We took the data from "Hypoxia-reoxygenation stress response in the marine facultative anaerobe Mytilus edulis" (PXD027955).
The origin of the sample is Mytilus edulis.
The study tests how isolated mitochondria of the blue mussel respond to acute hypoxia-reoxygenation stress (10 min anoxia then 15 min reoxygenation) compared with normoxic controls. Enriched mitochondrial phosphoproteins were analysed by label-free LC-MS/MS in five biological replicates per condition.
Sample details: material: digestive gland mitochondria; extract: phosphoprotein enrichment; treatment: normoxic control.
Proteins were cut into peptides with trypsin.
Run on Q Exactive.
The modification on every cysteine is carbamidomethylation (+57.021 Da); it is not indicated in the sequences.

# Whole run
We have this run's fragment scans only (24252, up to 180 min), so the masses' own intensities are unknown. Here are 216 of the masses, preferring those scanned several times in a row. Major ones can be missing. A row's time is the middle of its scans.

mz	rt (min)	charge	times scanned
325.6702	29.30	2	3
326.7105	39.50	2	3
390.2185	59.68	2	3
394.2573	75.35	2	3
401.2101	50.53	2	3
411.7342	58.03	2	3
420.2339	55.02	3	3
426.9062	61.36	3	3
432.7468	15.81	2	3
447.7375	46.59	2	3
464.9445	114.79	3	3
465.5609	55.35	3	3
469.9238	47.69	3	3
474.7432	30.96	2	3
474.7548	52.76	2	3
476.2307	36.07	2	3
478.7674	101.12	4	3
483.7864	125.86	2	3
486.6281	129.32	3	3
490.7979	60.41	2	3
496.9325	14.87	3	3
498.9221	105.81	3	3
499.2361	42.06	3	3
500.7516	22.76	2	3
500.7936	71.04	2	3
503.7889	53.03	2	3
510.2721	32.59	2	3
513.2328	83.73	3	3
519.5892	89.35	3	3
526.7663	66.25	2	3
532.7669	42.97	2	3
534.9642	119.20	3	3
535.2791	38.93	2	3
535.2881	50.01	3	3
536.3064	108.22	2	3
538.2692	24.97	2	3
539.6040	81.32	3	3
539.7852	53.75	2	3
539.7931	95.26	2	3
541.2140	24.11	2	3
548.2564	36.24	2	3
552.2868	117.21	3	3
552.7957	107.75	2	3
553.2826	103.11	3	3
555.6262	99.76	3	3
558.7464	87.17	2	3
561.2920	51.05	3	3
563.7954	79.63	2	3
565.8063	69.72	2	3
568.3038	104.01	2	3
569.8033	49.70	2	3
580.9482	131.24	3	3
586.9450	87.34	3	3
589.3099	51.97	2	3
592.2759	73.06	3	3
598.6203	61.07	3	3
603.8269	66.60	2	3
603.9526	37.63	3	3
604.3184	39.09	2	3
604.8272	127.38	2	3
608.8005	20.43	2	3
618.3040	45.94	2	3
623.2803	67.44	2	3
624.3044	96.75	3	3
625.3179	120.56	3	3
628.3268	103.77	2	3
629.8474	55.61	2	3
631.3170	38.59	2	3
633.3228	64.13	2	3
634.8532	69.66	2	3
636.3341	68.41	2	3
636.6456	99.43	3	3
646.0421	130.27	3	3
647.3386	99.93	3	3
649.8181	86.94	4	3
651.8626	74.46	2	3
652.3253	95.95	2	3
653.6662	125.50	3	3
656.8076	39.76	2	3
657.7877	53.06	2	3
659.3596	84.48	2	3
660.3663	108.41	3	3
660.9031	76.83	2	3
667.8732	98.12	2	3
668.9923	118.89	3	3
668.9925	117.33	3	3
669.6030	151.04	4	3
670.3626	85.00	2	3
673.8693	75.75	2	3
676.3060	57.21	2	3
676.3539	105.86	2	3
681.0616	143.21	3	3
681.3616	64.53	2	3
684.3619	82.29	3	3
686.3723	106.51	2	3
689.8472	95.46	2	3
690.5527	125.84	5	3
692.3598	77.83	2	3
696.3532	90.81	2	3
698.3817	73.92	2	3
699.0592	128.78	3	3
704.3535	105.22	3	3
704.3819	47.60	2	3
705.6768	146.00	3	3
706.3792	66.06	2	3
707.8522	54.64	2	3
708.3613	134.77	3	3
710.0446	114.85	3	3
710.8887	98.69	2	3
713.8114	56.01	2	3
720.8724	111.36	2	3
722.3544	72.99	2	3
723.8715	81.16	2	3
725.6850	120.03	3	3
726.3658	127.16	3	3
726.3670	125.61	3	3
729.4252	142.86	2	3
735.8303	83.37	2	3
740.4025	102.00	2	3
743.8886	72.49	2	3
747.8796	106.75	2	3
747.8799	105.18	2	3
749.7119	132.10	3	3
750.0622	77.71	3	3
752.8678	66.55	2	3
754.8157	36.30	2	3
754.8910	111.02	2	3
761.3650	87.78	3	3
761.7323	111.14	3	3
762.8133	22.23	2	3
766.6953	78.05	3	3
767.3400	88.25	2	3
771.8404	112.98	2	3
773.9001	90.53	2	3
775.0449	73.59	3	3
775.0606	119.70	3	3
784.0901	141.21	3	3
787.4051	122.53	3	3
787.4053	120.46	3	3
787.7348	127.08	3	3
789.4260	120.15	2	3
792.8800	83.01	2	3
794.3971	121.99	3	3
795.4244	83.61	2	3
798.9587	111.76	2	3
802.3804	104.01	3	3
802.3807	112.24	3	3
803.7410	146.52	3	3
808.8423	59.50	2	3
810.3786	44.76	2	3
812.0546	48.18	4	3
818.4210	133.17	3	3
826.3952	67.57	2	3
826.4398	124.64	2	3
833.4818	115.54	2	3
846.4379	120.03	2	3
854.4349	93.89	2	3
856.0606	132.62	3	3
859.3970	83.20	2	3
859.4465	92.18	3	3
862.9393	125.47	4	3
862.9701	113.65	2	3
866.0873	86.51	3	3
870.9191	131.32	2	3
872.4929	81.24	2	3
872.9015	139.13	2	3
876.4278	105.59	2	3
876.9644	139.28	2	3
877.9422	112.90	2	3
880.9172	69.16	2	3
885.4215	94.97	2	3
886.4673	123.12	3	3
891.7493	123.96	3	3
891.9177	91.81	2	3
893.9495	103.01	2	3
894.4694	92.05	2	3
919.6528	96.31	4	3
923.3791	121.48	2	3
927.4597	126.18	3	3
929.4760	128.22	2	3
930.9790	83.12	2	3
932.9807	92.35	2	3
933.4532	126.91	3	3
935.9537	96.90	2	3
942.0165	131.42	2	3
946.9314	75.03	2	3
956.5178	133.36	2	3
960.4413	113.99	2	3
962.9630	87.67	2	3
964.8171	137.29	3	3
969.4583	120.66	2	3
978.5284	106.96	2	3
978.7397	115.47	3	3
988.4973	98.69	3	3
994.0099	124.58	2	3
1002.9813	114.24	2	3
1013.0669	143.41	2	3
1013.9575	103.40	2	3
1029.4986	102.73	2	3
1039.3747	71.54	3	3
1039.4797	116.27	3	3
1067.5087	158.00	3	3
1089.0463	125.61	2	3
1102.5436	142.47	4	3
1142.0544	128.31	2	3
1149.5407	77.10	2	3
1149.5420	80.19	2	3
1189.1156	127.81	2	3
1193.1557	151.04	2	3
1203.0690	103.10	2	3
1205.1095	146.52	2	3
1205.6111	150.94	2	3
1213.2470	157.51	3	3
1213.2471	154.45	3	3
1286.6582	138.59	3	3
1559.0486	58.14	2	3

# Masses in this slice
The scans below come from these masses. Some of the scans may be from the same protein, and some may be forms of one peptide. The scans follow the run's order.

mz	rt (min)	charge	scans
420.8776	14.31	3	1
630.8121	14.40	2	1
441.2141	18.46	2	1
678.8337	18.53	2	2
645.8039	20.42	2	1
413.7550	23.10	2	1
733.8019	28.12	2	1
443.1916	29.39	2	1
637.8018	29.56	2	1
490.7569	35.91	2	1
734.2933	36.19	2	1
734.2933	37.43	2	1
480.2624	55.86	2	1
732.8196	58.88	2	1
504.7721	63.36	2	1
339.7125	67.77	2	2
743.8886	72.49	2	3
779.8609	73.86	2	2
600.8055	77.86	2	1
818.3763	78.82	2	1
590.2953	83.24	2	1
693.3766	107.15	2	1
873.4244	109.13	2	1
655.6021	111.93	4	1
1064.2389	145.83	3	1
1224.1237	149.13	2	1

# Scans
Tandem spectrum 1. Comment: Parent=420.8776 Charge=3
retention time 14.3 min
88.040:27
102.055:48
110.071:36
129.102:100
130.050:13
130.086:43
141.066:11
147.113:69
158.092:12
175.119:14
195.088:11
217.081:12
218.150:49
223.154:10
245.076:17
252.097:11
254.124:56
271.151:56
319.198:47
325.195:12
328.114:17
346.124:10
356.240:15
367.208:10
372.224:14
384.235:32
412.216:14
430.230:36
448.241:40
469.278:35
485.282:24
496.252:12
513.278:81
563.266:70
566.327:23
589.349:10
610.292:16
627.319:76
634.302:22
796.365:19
Labelled peaks:
- immonium D, 88.040
- immonium E, 102.055
- y1-H2O, 129.102
- y1-NH3, 130.086
- y1, 147.113
- int. DE-CO, 217.081
- y2, 218.150
- int. DE, 245.076
- b2-NH3, 254.124
- b2, 271.151
- y3, 319.198
- int. DET-H2O, 328.114
- int. DET, 346.124
- a3, 356.240
- b3-NH3, 367.208
- b3, 384.235
- y4-H2O, 430.230
- y4, 448.241
- a4, 485.282
- b4-NH3, 496.252
- b4, 513.278
- y5, 563.266
- b5-NH3, 610.292
- b5, 627.319
- y6, 634.302
- b7-NH3, 796.365
Peptide candidates:
1. NRLENADETAK (99%)

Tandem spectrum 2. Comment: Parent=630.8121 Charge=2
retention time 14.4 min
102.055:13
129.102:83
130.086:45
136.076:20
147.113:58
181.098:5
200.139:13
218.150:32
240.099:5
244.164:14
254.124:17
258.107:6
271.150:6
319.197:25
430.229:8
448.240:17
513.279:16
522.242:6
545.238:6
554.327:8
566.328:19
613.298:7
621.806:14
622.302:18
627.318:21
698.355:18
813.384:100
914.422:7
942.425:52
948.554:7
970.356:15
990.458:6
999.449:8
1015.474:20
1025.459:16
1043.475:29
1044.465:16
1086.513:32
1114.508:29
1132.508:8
Same neutral mass as scan 1, in a different charge state and at about the same time. The peaks in common include scan 1's b2, b4, b5, y1, y2, y3 and y4.
Labelled peaks:
- immonium E, 102.055
- y1-H2O, 129.102
- y1-NH3, 130.086
- y1, 147.113
- y2-H2O, 200.139
- y2, 218.150
- b2-NH3, 254.124
- b2, 271.150
- y3, 319.197
- y4-H2O, 430.229
- y4, 448.240
- b4, 513.279
- b9(2+), 522.242
- prec-H2O(2+), 621.806
- prec-NH3(2+), 622.302
- b5, 627.318
- b6, 698.355
- b7, 813.384
- b8, 942.425
- a9, 1015.474
- b9-H2O, 1025.459
- b9, 1043.475
- a10, 1086.513
- b10, 1114.508
Peptide candidates:
1. NRLENADETAK (99%)

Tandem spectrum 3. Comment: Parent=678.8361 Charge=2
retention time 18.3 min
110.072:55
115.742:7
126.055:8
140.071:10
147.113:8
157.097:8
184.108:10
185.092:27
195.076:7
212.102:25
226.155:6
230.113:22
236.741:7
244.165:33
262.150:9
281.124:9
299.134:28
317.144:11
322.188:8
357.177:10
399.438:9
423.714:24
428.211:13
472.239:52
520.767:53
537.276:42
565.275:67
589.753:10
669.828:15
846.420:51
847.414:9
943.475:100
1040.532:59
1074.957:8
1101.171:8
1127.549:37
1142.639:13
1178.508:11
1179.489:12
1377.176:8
Labelled peaks:
- y1, 147.113
- int. SP-CO, 157.097
- int. SP, 185.092
- b2-H2O, 212.102
- y2-H2O, 226.155
- b2, 230.113
- y2, 244.165
- b3-H2O, 299.134
- b3, 317.144
- y8(2+), 423.714
- y9(2+), 472.239
- y10(2+), 520.767
- prec-H2O(2+), 669.828
- y8, 846.420
- y9, 943.475
- y10, 1040.532
- y11, 1127.549
Peptide candidates:
1. QTSPPPSTESTPK (99%)

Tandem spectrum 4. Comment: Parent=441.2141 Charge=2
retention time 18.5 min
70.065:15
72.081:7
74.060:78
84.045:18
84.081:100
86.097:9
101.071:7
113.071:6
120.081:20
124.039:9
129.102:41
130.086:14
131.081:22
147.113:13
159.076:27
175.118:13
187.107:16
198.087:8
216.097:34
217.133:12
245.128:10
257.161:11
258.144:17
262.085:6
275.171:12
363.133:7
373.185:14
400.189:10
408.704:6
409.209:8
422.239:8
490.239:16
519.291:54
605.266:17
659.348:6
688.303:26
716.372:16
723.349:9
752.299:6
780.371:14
Labelled peaks:
- immonium P, 70.065
- a1, 74.060
- immonium Q-NH3, 84.045
- immonium K-NH3, 84.081
- immonium Q, 101.071
- immonium F, 120.081
- y1-H2O, 129.102
- y1-NH3, 130.086
- a2, 131.081
- y1, 147.113
- b2, 159.076
- b3-H2O, 198.087
- b3, 216.097
- int. PF-CO, 217.133
- int. PF, 245.128
- y2-H2O, 257.161
- y2-NH3, 258.144
- int. GGM[Oxidation], 262.085
- y2, 275.171
- b4, 363.133
- int. PFQ, 373.185
- y3, 422.239
- y4, 519.291
- y6-CH4SO, 659.348
- y7-CH4SO, 716.372
- y6, 723.349
- y7, 780.371
Peptide candidates:
1. TGGM[Oxidation]PFQK (99%)

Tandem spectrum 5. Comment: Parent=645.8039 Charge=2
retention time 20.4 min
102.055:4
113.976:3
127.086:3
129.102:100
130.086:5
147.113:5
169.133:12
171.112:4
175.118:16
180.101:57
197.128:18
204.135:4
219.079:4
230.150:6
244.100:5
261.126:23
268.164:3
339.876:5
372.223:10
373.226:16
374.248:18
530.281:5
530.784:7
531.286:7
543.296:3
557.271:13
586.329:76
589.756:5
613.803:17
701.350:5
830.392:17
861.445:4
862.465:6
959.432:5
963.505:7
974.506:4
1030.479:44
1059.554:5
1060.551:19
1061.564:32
Labelled peaks:
- immonium E, 102.055
- y1, 175.118
- b2-CH4SO, 197.128
- b2, 261.126
- b3-CH4SO, 268.164
- y3, 374.248
- y5, 586.329
- prec-CH4SO(2+), 613.803
- y6, 701.350
- y7, 830.392
- y8, 959.432
- y9, 1030.479
Peptide candidates:
1. LM[Oxidation]AEEDPDKAR (99%)

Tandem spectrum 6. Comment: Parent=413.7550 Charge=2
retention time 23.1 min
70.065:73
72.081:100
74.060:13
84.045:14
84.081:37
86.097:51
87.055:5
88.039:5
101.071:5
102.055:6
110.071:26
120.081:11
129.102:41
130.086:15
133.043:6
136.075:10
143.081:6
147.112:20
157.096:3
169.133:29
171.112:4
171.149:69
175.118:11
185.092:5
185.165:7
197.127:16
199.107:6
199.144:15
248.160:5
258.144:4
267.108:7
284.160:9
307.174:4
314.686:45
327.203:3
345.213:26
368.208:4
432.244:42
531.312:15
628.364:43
Labelled peaks:
- immonium P, 70.065
- immonium V, 72.081
- immonium T, 74.060
- immonium K-NH3, 84.081
- y1-H2O, 129.102
- y1-NH3, 130.086
- y1, 147.112
- int. SP-CO, 157.096
- int. VP-CO, 169.133
- int. PT-CO, 171.112
- a2, 171.149
- int. SP, 185.092
- int. VP, 197.127
- int. PT, 199.107
- b2, 199.144
- y2, 248.160
- int. PVS, 284.160
- y6(2+), 314.686
- y3-H2O, 327.203
- y3, 345.213
- y4, 432.244
- y5, 531.312
- y6, 628.364
Peptide candidates:
1. VVPVSPTK (99%)

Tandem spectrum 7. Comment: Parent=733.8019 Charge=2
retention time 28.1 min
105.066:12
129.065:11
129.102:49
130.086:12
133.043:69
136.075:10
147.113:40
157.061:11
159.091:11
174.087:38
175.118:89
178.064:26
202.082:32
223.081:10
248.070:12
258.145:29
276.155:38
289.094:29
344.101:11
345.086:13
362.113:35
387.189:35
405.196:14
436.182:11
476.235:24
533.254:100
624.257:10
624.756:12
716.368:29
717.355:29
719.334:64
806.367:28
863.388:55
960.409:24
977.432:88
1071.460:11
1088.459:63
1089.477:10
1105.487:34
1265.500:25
Labelled peaks:
- int. GA, 129.065
- y1-H2O, 129.102
- y1-NH3, 130.086
- immonium C(cam), 133.043
- y1, 147.113
- immonium W, 159.091
- a2, 174.087
- b2, 202.082
- int. SC, 248.070
- y2-H2O, 258.145
- y2, 276.155
- int. CQ, 289.094
- b3-H2O, 344.101
- b3-NH3, 345.086
- b3, 362.113
- y3-H2O, 387.189
- y3, 405.196
- y4, 476.235
- y5, 533.254
- y11-H2O(2+), 624.257
- y11-NH3(2+), 624.756
- y6, 719.334
- y7, 806.367
- y8, 863.388
- y9-NH3, 960.409
- y9, 977.432
- y10-NH3, 1088.459
- y10, 1105.487
Peptide candidates:
1. NSCQNGSWGAEEK (99%)

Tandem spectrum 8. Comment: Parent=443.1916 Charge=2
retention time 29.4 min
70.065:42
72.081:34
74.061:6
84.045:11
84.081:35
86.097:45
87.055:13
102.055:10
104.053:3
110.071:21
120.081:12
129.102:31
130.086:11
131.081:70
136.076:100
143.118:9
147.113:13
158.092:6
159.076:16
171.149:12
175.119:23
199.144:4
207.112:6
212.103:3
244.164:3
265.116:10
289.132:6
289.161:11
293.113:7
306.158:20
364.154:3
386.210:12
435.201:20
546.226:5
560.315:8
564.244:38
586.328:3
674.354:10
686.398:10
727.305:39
Labelled peaks:
- immonium T, 74.061
- immonium E-H2O, 84.045
- immonium E, 102.055
- immonium M, 104.053
- a2, 131.081
- immonium Y, 136.076
- y1-NH3, 158.092
- b2, 159.076
- y1, 175.119
- int. TY, 265.116
- y2-NH3, 289.132
- int. YE, 293.113
- y2, 306.158
- y5(2+), 364.154
- y3, 435.201
- y4-H2O, 546.226
- y4, 564.244
- y5, 727.305
Peptide candidates:
1. GTYEEMR (99%)

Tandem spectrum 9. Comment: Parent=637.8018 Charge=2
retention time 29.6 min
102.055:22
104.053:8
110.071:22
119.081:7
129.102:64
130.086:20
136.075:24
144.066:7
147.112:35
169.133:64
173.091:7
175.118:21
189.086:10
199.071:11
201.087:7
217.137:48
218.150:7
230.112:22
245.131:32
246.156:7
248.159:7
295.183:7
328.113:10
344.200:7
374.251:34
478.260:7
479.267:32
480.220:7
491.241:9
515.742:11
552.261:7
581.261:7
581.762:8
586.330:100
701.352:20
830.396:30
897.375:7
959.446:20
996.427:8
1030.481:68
Relative to scan 5, this peptide measures about 16.00 Da lighter. Recurring here: scan 5's y1, y3, y5, y6, y7, y8 and y9.
Labelled peaks:
- immonium E, 102.055
- immonium M, 104.053
- int. AE-CO, 173.091
- y1, 175.118
- int. AE, 201.087
- a2, 217.137
- b2, 245.131
- y2, 246.156
- int. DPD, 328.113
- y3, 374.251
- y8(2+), 480.220
- y9(2+), 515.742
- y10(2+), 581.261
- y10(2+) 13C, 581.762
- y5, 586.330
- y6, 701.352
- y7, 830.396
- y8, 959.446
- y9, 1030.481
Peptide candidates:
1. LMAEEDPDKAR (90%)

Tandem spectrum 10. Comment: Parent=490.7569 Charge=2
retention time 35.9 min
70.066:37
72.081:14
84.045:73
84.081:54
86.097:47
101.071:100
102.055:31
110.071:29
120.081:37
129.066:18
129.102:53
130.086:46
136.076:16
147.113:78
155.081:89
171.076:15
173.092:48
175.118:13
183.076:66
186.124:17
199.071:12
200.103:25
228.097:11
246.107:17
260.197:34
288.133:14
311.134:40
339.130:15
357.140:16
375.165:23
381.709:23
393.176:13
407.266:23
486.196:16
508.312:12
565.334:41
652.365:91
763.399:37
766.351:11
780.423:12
Labelled peaks:
- immonium E-H2O, 84.045
- immonium K-NH3, 84.081
- immonium L/I, 86.097
- immonium Q, 101.071
- a1, 102.055
- immonium F, 120.081
- y1-H2O, 129.102
- y1-NH3, 130.086
- y1, 147.113
- a2, 173.092
- b2-H2O, 183.076
- int. AQ, 200.103
- int. SGT-H2O, 228.097
- int. SGT, 246.107
- y2, 260.197
- b3-H2O, 311.134
- y7-H2O(2+), 381.709
- int. SGTF, 393.176
- y3, 407.266
- y4, 508.312
- y5, 565.334
- y6, 652.365
- y7-NH3, 763.399
- y7, 780.423
Peptide candidates:
1. EAQSGTFIK (99%)

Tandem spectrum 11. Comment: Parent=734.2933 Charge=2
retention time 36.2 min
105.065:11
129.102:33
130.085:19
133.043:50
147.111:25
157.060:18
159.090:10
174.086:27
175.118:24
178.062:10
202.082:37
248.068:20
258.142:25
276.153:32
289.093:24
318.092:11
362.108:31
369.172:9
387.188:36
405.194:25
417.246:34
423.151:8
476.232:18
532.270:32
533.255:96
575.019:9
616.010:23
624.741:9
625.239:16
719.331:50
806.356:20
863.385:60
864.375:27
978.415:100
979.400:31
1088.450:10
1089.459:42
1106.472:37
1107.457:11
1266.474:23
Compared with scan 7, this peptide measures about 0.98 Da heavier. Shared peaks include scan 7's y1, y2, y3, y4, y5, y6, y7 and y8. Moved by the same mass: that scan's y9 to 978.415, y10 to 1106.472.
Labelled peaks:
- y1-H2O, 129.102
- y1-NH3, 130.085
- immonium C(cam), 133.043
- y1, 147.111
- immonium W, 159.090
- a2, 174.086
- b2, 202.082
- int. SC, 248.068
- y2-H2O, 258.142
- y2, 276.153
- int. CQ, 289.093
- b3, 362.108
- y3-H2O, 387.188
- y3, 405.194
- y4, 476.232
- y5, 533.255
- y11-H2O(2+), 624.741
- y11-NH3(2+), 625.239
- y6, 719.331
- y7, 806.356
- y8, 863.385
- y9, 978.415
- y10-H2O, 1088.450
- y10-NH3, 1089.459
- y10, 1106.472
Peptide candidates:
1. NSCQN[Deamidated]GSWGAEEK (98%)

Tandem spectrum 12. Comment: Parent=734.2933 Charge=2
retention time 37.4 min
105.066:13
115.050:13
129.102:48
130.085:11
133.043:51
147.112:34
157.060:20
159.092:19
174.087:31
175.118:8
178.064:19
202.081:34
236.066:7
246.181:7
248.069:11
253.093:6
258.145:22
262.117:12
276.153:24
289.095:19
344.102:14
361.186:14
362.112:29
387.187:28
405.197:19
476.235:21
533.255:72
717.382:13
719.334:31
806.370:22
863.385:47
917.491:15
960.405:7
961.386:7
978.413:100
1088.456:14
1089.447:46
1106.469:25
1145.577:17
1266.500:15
Same precursor as scan 11. The peaks in common include scan 11's y3, y4, y5, y6, y7, y8, y9 and y10.
Labelled peaks:
- y1-H2O, 129.102
- y1-NH3, 130.085
- immonium C(cam), 133.043
- y1, 147.112
- immonium W, 159.092
- a2, 174.087
- b2, 202.081
- int. SC, 248.069
- y2-H2O, 258.145
- y2, 276.153
- int. CQ, 289.095
- b3-H2O, 344.102
- b3, 362.112
- y3-H2O, 387.187
- y3, 405.197
- y4, 476.235
- y5, 533.255
- y6, 719.334
- y7, 806.370
- y8, 863.385
- y9-H2O, 960.405
- y9-NH3, 961.386
- y9, 978.413
- y10-H2O, 1088.456
- y10-NH3, 1089.447
- y10, 1106.469
- y11, 1266.500
Peptide candidates:
1. NSCQN[Deamidated]GSWGAEEK (99%)

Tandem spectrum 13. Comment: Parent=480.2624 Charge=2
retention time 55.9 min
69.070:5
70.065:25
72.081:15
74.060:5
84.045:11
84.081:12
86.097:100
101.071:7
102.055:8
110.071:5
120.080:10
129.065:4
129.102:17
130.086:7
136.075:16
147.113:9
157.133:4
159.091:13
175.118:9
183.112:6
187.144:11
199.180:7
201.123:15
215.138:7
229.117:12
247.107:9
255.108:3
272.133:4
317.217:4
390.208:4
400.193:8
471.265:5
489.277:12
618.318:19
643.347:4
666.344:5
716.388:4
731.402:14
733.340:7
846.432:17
Labelled peaks:
- immonium V, 72.081
- immonium E-H2O, 84.045
- immonium L/I, 86.097
- immonium Q, 101.071
- immonium E, 102.055
- y1, 175.118
- a2, 201.123
- b2, 229.117
- y3, 390.208
- y4-H2O, 471.265
- y4, 489.277
- y5, 618.318
- y6, 731.402
- y7, 846.432
Peptide candidates:
1. IDIEVQSR (99%)

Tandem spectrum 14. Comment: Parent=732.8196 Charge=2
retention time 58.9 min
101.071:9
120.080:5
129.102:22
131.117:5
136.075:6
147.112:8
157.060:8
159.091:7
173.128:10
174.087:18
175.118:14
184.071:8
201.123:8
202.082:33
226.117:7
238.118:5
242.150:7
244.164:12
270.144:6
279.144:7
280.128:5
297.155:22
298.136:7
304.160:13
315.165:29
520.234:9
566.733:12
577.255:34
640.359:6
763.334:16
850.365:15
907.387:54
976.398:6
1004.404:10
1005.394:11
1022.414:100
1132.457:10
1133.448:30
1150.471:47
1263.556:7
Labelled peaks:
- immonium Q, 101.071
- immonium W, 159.091
- int. SL-CO, 173.128
- a2, 174.087
- y1, 175.118
- b2-H2O, 184.071
- int. SL, 201.123
- b2, 202.082
- int. LQ, 242.150
- b3-H2O, 297.155
- b3-NH3, 298.136
- y2, 304.160
- b3, 315.165
- y4, 520.234
- y10-H2O(2+), 566.733
- y5, 577.255
- y6, 763.334
- y7, 850.365
- y8, 907.387
- y9-H2O, 1004.404
- y9-NH3, 1005.394
- y9, 1022.414
- y10-H2O, 1132.457
- y10-NH3, 1133.448
- y10, 1150.471
- y11, 1263.556
Peptide candidates:
1. NSLQN[Deamidated]GSWGSEER (99%)

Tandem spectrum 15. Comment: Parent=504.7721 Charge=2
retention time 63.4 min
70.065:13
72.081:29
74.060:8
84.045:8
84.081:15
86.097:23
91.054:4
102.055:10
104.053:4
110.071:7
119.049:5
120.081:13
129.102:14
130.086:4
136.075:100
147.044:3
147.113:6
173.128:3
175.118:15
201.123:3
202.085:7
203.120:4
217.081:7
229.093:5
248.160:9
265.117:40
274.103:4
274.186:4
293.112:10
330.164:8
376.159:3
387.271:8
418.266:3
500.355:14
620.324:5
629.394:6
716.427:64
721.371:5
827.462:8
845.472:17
Labelled peaks:
- immonium V, 72.081
- immonium E-H2O, 84.045
- immonium L/I, 86.097
- immonium E, 102.055
- immonium Y, 136.075
- y1, 175.118
- int. ES, 217.081
- a2, 265.117
- y2, 274.186
- b2, 293.112
- int. SEL, 330.164
- y3, 387.271
- y4, 500.355
- y5, 629.394
- y6, 716.427
- y7-H2O, 827.462
- y7, 845.472
Peptide candidates:
1. YESELLVR (99%)

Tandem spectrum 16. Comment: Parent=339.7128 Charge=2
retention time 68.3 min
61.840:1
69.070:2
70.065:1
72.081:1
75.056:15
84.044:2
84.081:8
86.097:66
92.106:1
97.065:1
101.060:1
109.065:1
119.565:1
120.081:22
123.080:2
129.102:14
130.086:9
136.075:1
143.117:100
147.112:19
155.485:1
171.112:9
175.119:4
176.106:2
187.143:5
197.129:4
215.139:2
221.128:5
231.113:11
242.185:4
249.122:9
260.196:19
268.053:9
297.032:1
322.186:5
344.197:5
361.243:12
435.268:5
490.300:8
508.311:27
Labelled peaks: -
Peptide candidates: unassigned

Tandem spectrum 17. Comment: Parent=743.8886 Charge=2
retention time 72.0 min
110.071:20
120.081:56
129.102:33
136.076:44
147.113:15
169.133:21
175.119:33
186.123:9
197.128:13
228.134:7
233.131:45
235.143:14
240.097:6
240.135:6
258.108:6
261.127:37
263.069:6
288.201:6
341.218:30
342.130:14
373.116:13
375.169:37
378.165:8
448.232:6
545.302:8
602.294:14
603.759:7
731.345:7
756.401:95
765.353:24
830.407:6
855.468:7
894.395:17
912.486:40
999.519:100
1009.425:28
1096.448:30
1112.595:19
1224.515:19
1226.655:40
Labelled peaks:
- y1, 175.119
- b2-CH4SO, 197.128
- int. IN, 228.134
- a2, 233.131
- b2, 261.127
- int. INI, 341.218
- b3, 375.169
- y9-NH3(2+), 448.232
- y5, 545.302
- y7, 756.401
- y8, 855.468
- y9, 912.486
- y10, 999.519
- y11, 1112.595
- y12, 1226.655
Peptide candidates:
1. M[Oxidation]INISGVPNPTATR (99%)

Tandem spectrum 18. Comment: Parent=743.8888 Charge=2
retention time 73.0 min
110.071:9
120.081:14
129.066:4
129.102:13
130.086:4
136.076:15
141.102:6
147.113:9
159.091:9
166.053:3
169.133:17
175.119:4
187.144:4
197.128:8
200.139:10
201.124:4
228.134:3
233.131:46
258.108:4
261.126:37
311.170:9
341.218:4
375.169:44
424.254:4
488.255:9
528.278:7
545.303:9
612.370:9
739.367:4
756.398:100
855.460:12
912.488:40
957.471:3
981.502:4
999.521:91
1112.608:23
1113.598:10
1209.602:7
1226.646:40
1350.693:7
Same precursor as scan 17. The peaks in common include scan 17's y1, y5, y7, y8, y9, y10, y11 and y12.
Labelled peaks:
- y1, 175.119
- b2-CH4SO, 197.128
- int. IN-CO, 200.139
- int. IS, 201.124
- int. IN, 228.134
- a2, 233.131
- b2, 261.126
- b3-CH4SO, 311.170
- int. INI, 341.218
- b3, 375.169
- b4-CH4SO, 424.254
- b4, 488.255
- y5-NH3, 528.278
- y5, 545.303
- y7-NH3, 739.367
- y7, 756.398
- y8, 855.460
- y9, 912.488
- y10-H2O, 981.502
- y10, 999.521
- y11, 1112.608
- y12, 1226.646
Peptide candidates:
1. M[Oxidation]INISGVPNPTATR (99%)

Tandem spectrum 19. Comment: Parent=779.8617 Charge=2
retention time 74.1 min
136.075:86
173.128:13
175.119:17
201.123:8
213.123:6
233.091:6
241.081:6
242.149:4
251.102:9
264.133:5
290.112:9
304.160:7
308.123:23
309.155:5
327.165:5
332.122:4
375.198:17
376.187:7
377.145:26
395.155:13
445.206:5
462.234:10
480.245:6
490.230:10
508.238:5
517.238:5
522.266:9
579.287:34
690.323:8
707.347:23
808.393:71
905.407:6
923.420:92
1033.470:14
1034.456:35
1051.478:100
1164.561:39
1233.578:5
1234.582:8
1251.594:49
Labelled peaks: -
Peptide candidates: no confident match

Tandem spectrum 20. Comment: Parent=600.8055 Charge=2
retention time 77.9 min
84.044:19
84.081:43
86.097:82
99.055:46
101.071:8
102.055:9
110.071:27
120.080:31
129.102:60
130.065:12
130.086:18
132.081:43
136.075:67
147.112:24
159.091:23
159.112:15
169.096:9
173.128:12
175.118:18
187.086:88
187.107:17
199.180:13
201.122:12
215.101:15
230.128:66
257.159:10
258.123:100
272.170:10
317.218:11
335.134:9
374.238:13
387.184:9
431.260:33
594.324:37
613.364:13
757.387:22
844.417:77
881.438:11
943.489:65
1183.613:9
Labelled peaks:
- immonium K-NH3, 84.081
- immonium L/I, 86.097
- y1-H2O, 129.102
- y1-NH3, 130.086
- immonium Y, 136.075
- y1, 147.112
- immonium W, 159.091
- int. VS-CO, 159.112
- int. VS-H2O, 169.096
- int. VS, 187.107
- a2, 230.128
- b2, 258.123
- y3, 317.218
- int. YGGG, 335.134
- y4, 374.238
- y5, 431.260
- y6, 594.324
- y7, 757.387
- y8, 844.417
- y9, 943.489
Peptide candidates:
1. AWVSYYGGGIK (99%)

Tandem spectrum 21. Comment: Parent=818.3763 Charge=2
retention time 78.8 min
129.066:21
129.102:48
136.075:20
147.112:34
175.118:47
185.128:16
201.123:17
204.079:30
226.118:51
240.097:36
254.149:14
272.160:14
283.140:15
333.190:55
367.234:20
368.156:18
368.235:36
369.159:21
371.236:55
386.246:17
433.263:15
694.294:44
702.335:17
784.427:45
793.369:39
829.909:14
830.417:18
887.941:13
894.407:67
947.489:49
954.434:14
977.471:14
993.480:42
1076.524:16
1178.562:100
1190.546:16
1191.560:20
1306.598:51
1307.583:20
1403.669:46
Labelled peaks:
- immonium Y, 136.075
- y1, 175.118
- y3, 371.236
- y7, 784.427
- y8, 947.489
- y9, 1076.524
- y10, 1191.560
- y11, 1306.598
Peptide candidates:
1. ESLDDEYGQEVPVR (99%)

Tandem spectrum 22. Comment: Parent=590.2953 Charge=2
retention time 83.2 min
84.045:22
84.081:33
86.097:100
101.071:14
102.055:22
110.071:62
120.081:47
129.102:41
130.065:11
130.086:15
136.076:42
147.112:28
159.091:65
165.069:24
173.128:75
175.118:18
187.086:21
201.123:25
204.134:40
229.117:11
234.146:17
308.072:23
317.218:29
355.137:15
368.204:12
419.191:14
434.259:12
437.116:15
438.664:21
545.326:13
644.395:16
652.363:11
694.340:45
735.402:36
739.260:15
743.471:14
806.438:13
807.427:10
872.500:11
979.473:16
Labelled peaks:
- immonium E-H2O, 84.045
- immonium K-NH3, 84.081
- immonium L/I, 86.097
- immonium E, 102.055
- y1-H2O, 129.102
- y1-NH3, 130.086
- y1, 147.112
- y2, 204.134
- b2, 308.072
- y3, 317.218
- b3, 437.116
- y5, 545.326
- y6, 644.395
- y7, 743.471
- y8, 872.500
Peptide candidates:
1. M[Oxidation]CEVVDILGK (90%)

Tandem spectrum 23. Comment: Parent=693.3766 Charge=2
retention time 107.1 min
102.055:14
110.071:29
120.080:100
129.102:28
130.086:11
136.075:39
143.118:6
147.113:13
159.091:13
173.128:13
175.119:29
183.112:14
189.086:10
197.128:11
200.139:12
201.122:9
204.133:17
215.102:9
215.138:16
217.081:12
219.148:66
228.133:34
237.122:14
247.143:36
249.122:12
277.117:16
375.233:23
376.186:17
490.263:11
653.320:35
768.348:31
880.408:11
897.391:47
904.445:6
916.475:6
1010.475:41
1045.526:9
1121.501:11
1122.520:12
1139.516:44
Labelled peaks:
- immonium E, 102.055
- y1-H2O, 129.102
- y1-NH3, 130.086
- y1, 147.113
- immonium W, 159.091
- a2, 200.139
- y2, 204.133
- b2, 228.133
- y8, 916.475
- y9, 1045.526
Peptide candidates:
1. INIEDGQWIIGK (90%)
Further peaks fit a co-eluting peptide: VFELEDYDSLR, charge 2, m/z 693.33; its peaks: y1 175.119, b2 247.143, y3 375.233, b3 376.186, y4 490.263, y5 653.320, y6 768.348, y7 897.391, y8 1010.475, y9 1139.516

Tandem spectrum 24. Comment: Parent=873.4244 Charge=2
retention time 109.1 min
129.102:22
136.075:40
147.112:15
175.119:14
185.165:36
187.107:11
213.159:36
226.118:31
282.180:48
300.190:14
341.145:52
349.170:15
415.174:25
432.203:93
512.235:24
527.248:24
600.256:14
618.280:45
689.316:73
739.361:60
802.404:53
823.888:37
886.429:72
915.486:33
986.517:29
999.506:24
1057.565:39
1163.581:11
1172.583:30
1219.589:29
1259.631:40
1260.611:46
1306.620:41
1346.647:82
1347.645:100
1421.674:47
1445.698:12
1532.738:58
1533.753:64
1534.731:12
Labelled peaks:
- y1-H2O, 129.102
- immonium Y, 136.075
- y1, 147.112
- int. PQD, 341.145
- y3, 349.170
- y4, 512.235
- b5, 527.248
- y7, 739.361
- y15(2+), 823.888
- y8, 886.429
- y9, 999.506
- y11, 1219.589
- y12, 1306.620
- y13, 1421.674
Peptide candidates:
1. VPQDSGYLFGGLYSDK (99%)

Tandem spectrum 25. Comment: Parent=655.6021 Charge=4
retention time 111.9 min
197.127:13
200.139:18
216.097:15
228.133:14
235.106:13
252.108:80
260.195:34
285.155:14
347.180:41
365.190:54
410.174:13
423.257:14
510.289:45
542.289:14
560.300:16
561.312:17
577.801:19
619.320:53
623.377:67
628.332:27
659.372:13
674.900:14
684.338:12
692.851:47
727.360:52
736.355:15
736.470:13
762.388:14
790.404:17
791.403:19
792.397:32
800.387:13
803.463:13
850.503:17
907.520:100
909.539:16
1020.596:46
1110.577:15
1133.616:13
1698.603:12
Labelled peaks:
- int. PV, 197.127
- int. NL-CO, 200.139
- int. SQ, 216.097
- int. NL, 228.133
- b2, 252.108
- y2, 260.195
- int. LGN, 285.155
- b3-H2O, 347.180
- b3, 365.190
- int. QHGS, 410.174
- y3, 423.257
- y4, 510.289
- b10(2+), 542.289
- b5, 561.312
- b11(2+), 577.801
- b12-H2O(2+), 619.320
- y5, 623.377
- b12(2+), 628.332
- b13-NH3(2+), 684.338
- b13(2+), 692.851
- b14-H2O(2+), 727.360
- b14(2+), 736.355
- y6, 736.470
- b15-H2O(2+), 791.403
- b15(2+), 800.387
- y7, 850.503
- y8, 907.520
- y9, 1020.596
Peptide candidates:
1. HNLPVLQHGSATESQLGNILSYLK (99%)

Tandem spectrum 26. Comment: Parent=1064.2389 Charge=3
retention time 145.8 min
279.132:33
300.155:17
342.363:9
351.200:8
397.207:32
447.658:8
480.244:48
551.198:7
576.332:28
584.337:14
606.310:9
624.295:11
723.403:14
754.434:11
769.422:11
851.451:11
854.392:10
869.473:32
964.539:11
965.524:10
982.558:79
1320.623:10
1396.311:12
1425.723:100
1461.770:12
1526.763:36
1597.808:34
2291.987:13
Labelled peaks:
- b3, 300.155
- int. PGLE, 397.207
- y5, 576.332
- y6, 723.403
- b7, 754.434
- b8-H2O, 851.451
- b8, 869.473
- b9-H2O, 964.539
- b9-NH3, 965.524
- b9, 982.558
- y12, 1425.723
- b14-H2O, 1461.770
- y13, 1526.763
- y14, 1597.808
Peptide candidates:
1. EAVVNKIDIPGLETIATPDETFLFTTNIK via the M+1 peak (90%)

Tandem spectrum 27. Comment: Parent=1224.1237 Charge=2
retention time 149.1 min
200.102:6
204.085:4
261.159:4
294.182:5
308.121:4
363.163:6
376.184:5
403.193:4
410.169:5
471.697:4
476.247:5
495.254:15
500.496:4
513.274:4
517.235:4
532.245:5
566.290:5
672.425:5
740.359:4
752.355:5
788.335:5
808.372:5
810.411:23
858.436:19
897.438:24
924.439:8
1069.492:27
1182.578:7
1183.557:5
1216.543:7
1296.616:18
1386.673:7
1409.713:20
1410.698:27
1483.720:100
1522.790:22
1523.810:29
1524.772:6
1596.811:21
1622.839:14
Labelled peaks:
- b2, 200.102
- b3, 363.163
- int. FEV, 376.184
- b4, 476.247
- y4, 532.245
- b6, 752.355
- y7, 858.436
- y12, 1386.673
- y13, 1483.720
- y14, 1596.811
Peptide candidates:
1. AQYIFEVLPGLGWDNLVNENR (90%)

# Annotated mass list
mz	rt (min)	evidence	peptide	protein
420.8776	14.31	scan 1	NRLENADETAK	Uncharacterized protein (A0A8S3QH57)
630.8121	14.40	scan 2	NRLENADETAK	Uncharacterized protein (A0A8S3QH57)
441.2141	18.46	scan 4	TGGM[Oxidation]PFQK	Galectin (A0A8S3UEL1)
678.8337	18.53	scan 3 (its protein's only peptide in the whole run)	QTSPPPSTESTPK	DBNL (A0A8S3UJV3) (rests on one peptide)
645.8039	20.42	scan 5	LM[Oxidation]AEEDPDKAR	PAT complex subunit CCDC47 (A0A8S3QXI2)
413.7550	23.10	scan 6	VVPVSPTK	TRIM2_3 (A0A8S3SQ87)
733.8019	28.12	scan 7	NSCQNGSWGAEEK	Galectin (A0A8S3UEL1)
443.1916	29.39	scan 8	GTYEEMR	RP-L10e (A0A8S3QUV2)
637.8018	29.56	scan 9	LMAEEDPDKAR	PAT complex subunit CCDC47 (A0A8S3QXI2)
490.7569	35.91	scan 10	EAQSGTFIK	PAT complex subunit CCDC47 (A0A8S3QXI2)
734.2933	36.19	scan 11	NSCQN[Deamidated]GSWGAEEK	Galectin (A0A8S3UEL1)
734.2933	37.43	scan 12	NSCQN[Deamidated]GSWGAEEK	Galectin (A0A8S3UEL1)
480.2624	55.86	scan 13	IDIEVQSR	Uncharacterized protein (A0A8S3QH57)
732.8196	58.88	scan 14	NSLQN[Deamidated]GSWGSEER	Galectin (A0A8S3UEL1)
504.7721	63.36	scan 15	YESELLVR	MACPF domain-containing protein (A0A8S3VGB3)
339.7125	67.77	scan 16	not assigned	-
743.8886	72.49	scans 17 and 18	M[Oxidation]INISGVPNPTATR	Galectin (A0A8S3UEL1)
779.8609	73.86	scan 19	not assigned	-
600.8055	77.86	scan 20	AWVSYYGGGIK	TRIM2_3 (A0A8S3SQ87)
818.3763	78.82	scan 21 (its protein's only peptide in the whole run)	ESLDDEYGQEVPVR	5'-AMP-activated protein kinase subunit beta-1 (A0A8S3VSW5) (rests on one peptide)
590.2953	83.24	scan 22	M[Oxidation]CEVVDILGK	SCO1 (A0A8S3REI6)
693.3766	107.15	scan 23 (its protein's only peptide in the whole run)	INIEDGQWIIGK	COR domain-containing protein (A0A8S3PM95) (rests on one peptide)
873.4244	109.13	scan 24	VPQDSGYLFGGLYSDK	MACPF domain-containing protein (A0A8S3VGB3)
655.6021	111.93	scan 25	HNLPVLQHGSATESQLGNILSYLK	MTX (A0A8S3RNG1)
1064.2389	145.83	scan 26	EAVVNKIDIPGLETIATPDETFLFTTNIK via the M+1 peak	TRIM2_3 (A0A8S3SQ87)
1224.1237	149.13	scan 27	AQYIFEVLPGLGWDNLVNENR	MACPF domain-containing protein (A0A8S3VGB3)

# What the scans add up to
- Scans 1, 2 and 13: 2 peptides of Uncharacterized protein (MEDL_9578, A0A8S3QH57). These scans cover residues 172-179 and 244-254 of its 501 residues.
- Scans 4, 7, 11, 12, 14, 17 and 18: 4 peptides of Galectin (MEDL_52989, A0A8S3UEL1). These scans cover residues 73-93, 235-248 and 283-295 of its 357 residues.
- Scans 5, 9 and 10: 2 peptides of PAT complex subunit CCDC47 (MEDL_14961, A0A8S3QXI2). These scans cover residues 49-57 and 299-309 of its 335 residues.
- Scans 6, 20 and 26: 3 peptides of TRIM2_3 (MEDL_35668, A0A8S3SQ87). These scans cover residues 317-335 and 342-370 of its 582 residues.
- Scans 15, 24 and 27: 3 peptides of MACPF domain-containing protein (MEDL_68029, A0A8S3VGB3). These scans cover residues 39-59, 195-202 and 474-489 of its 705 residues.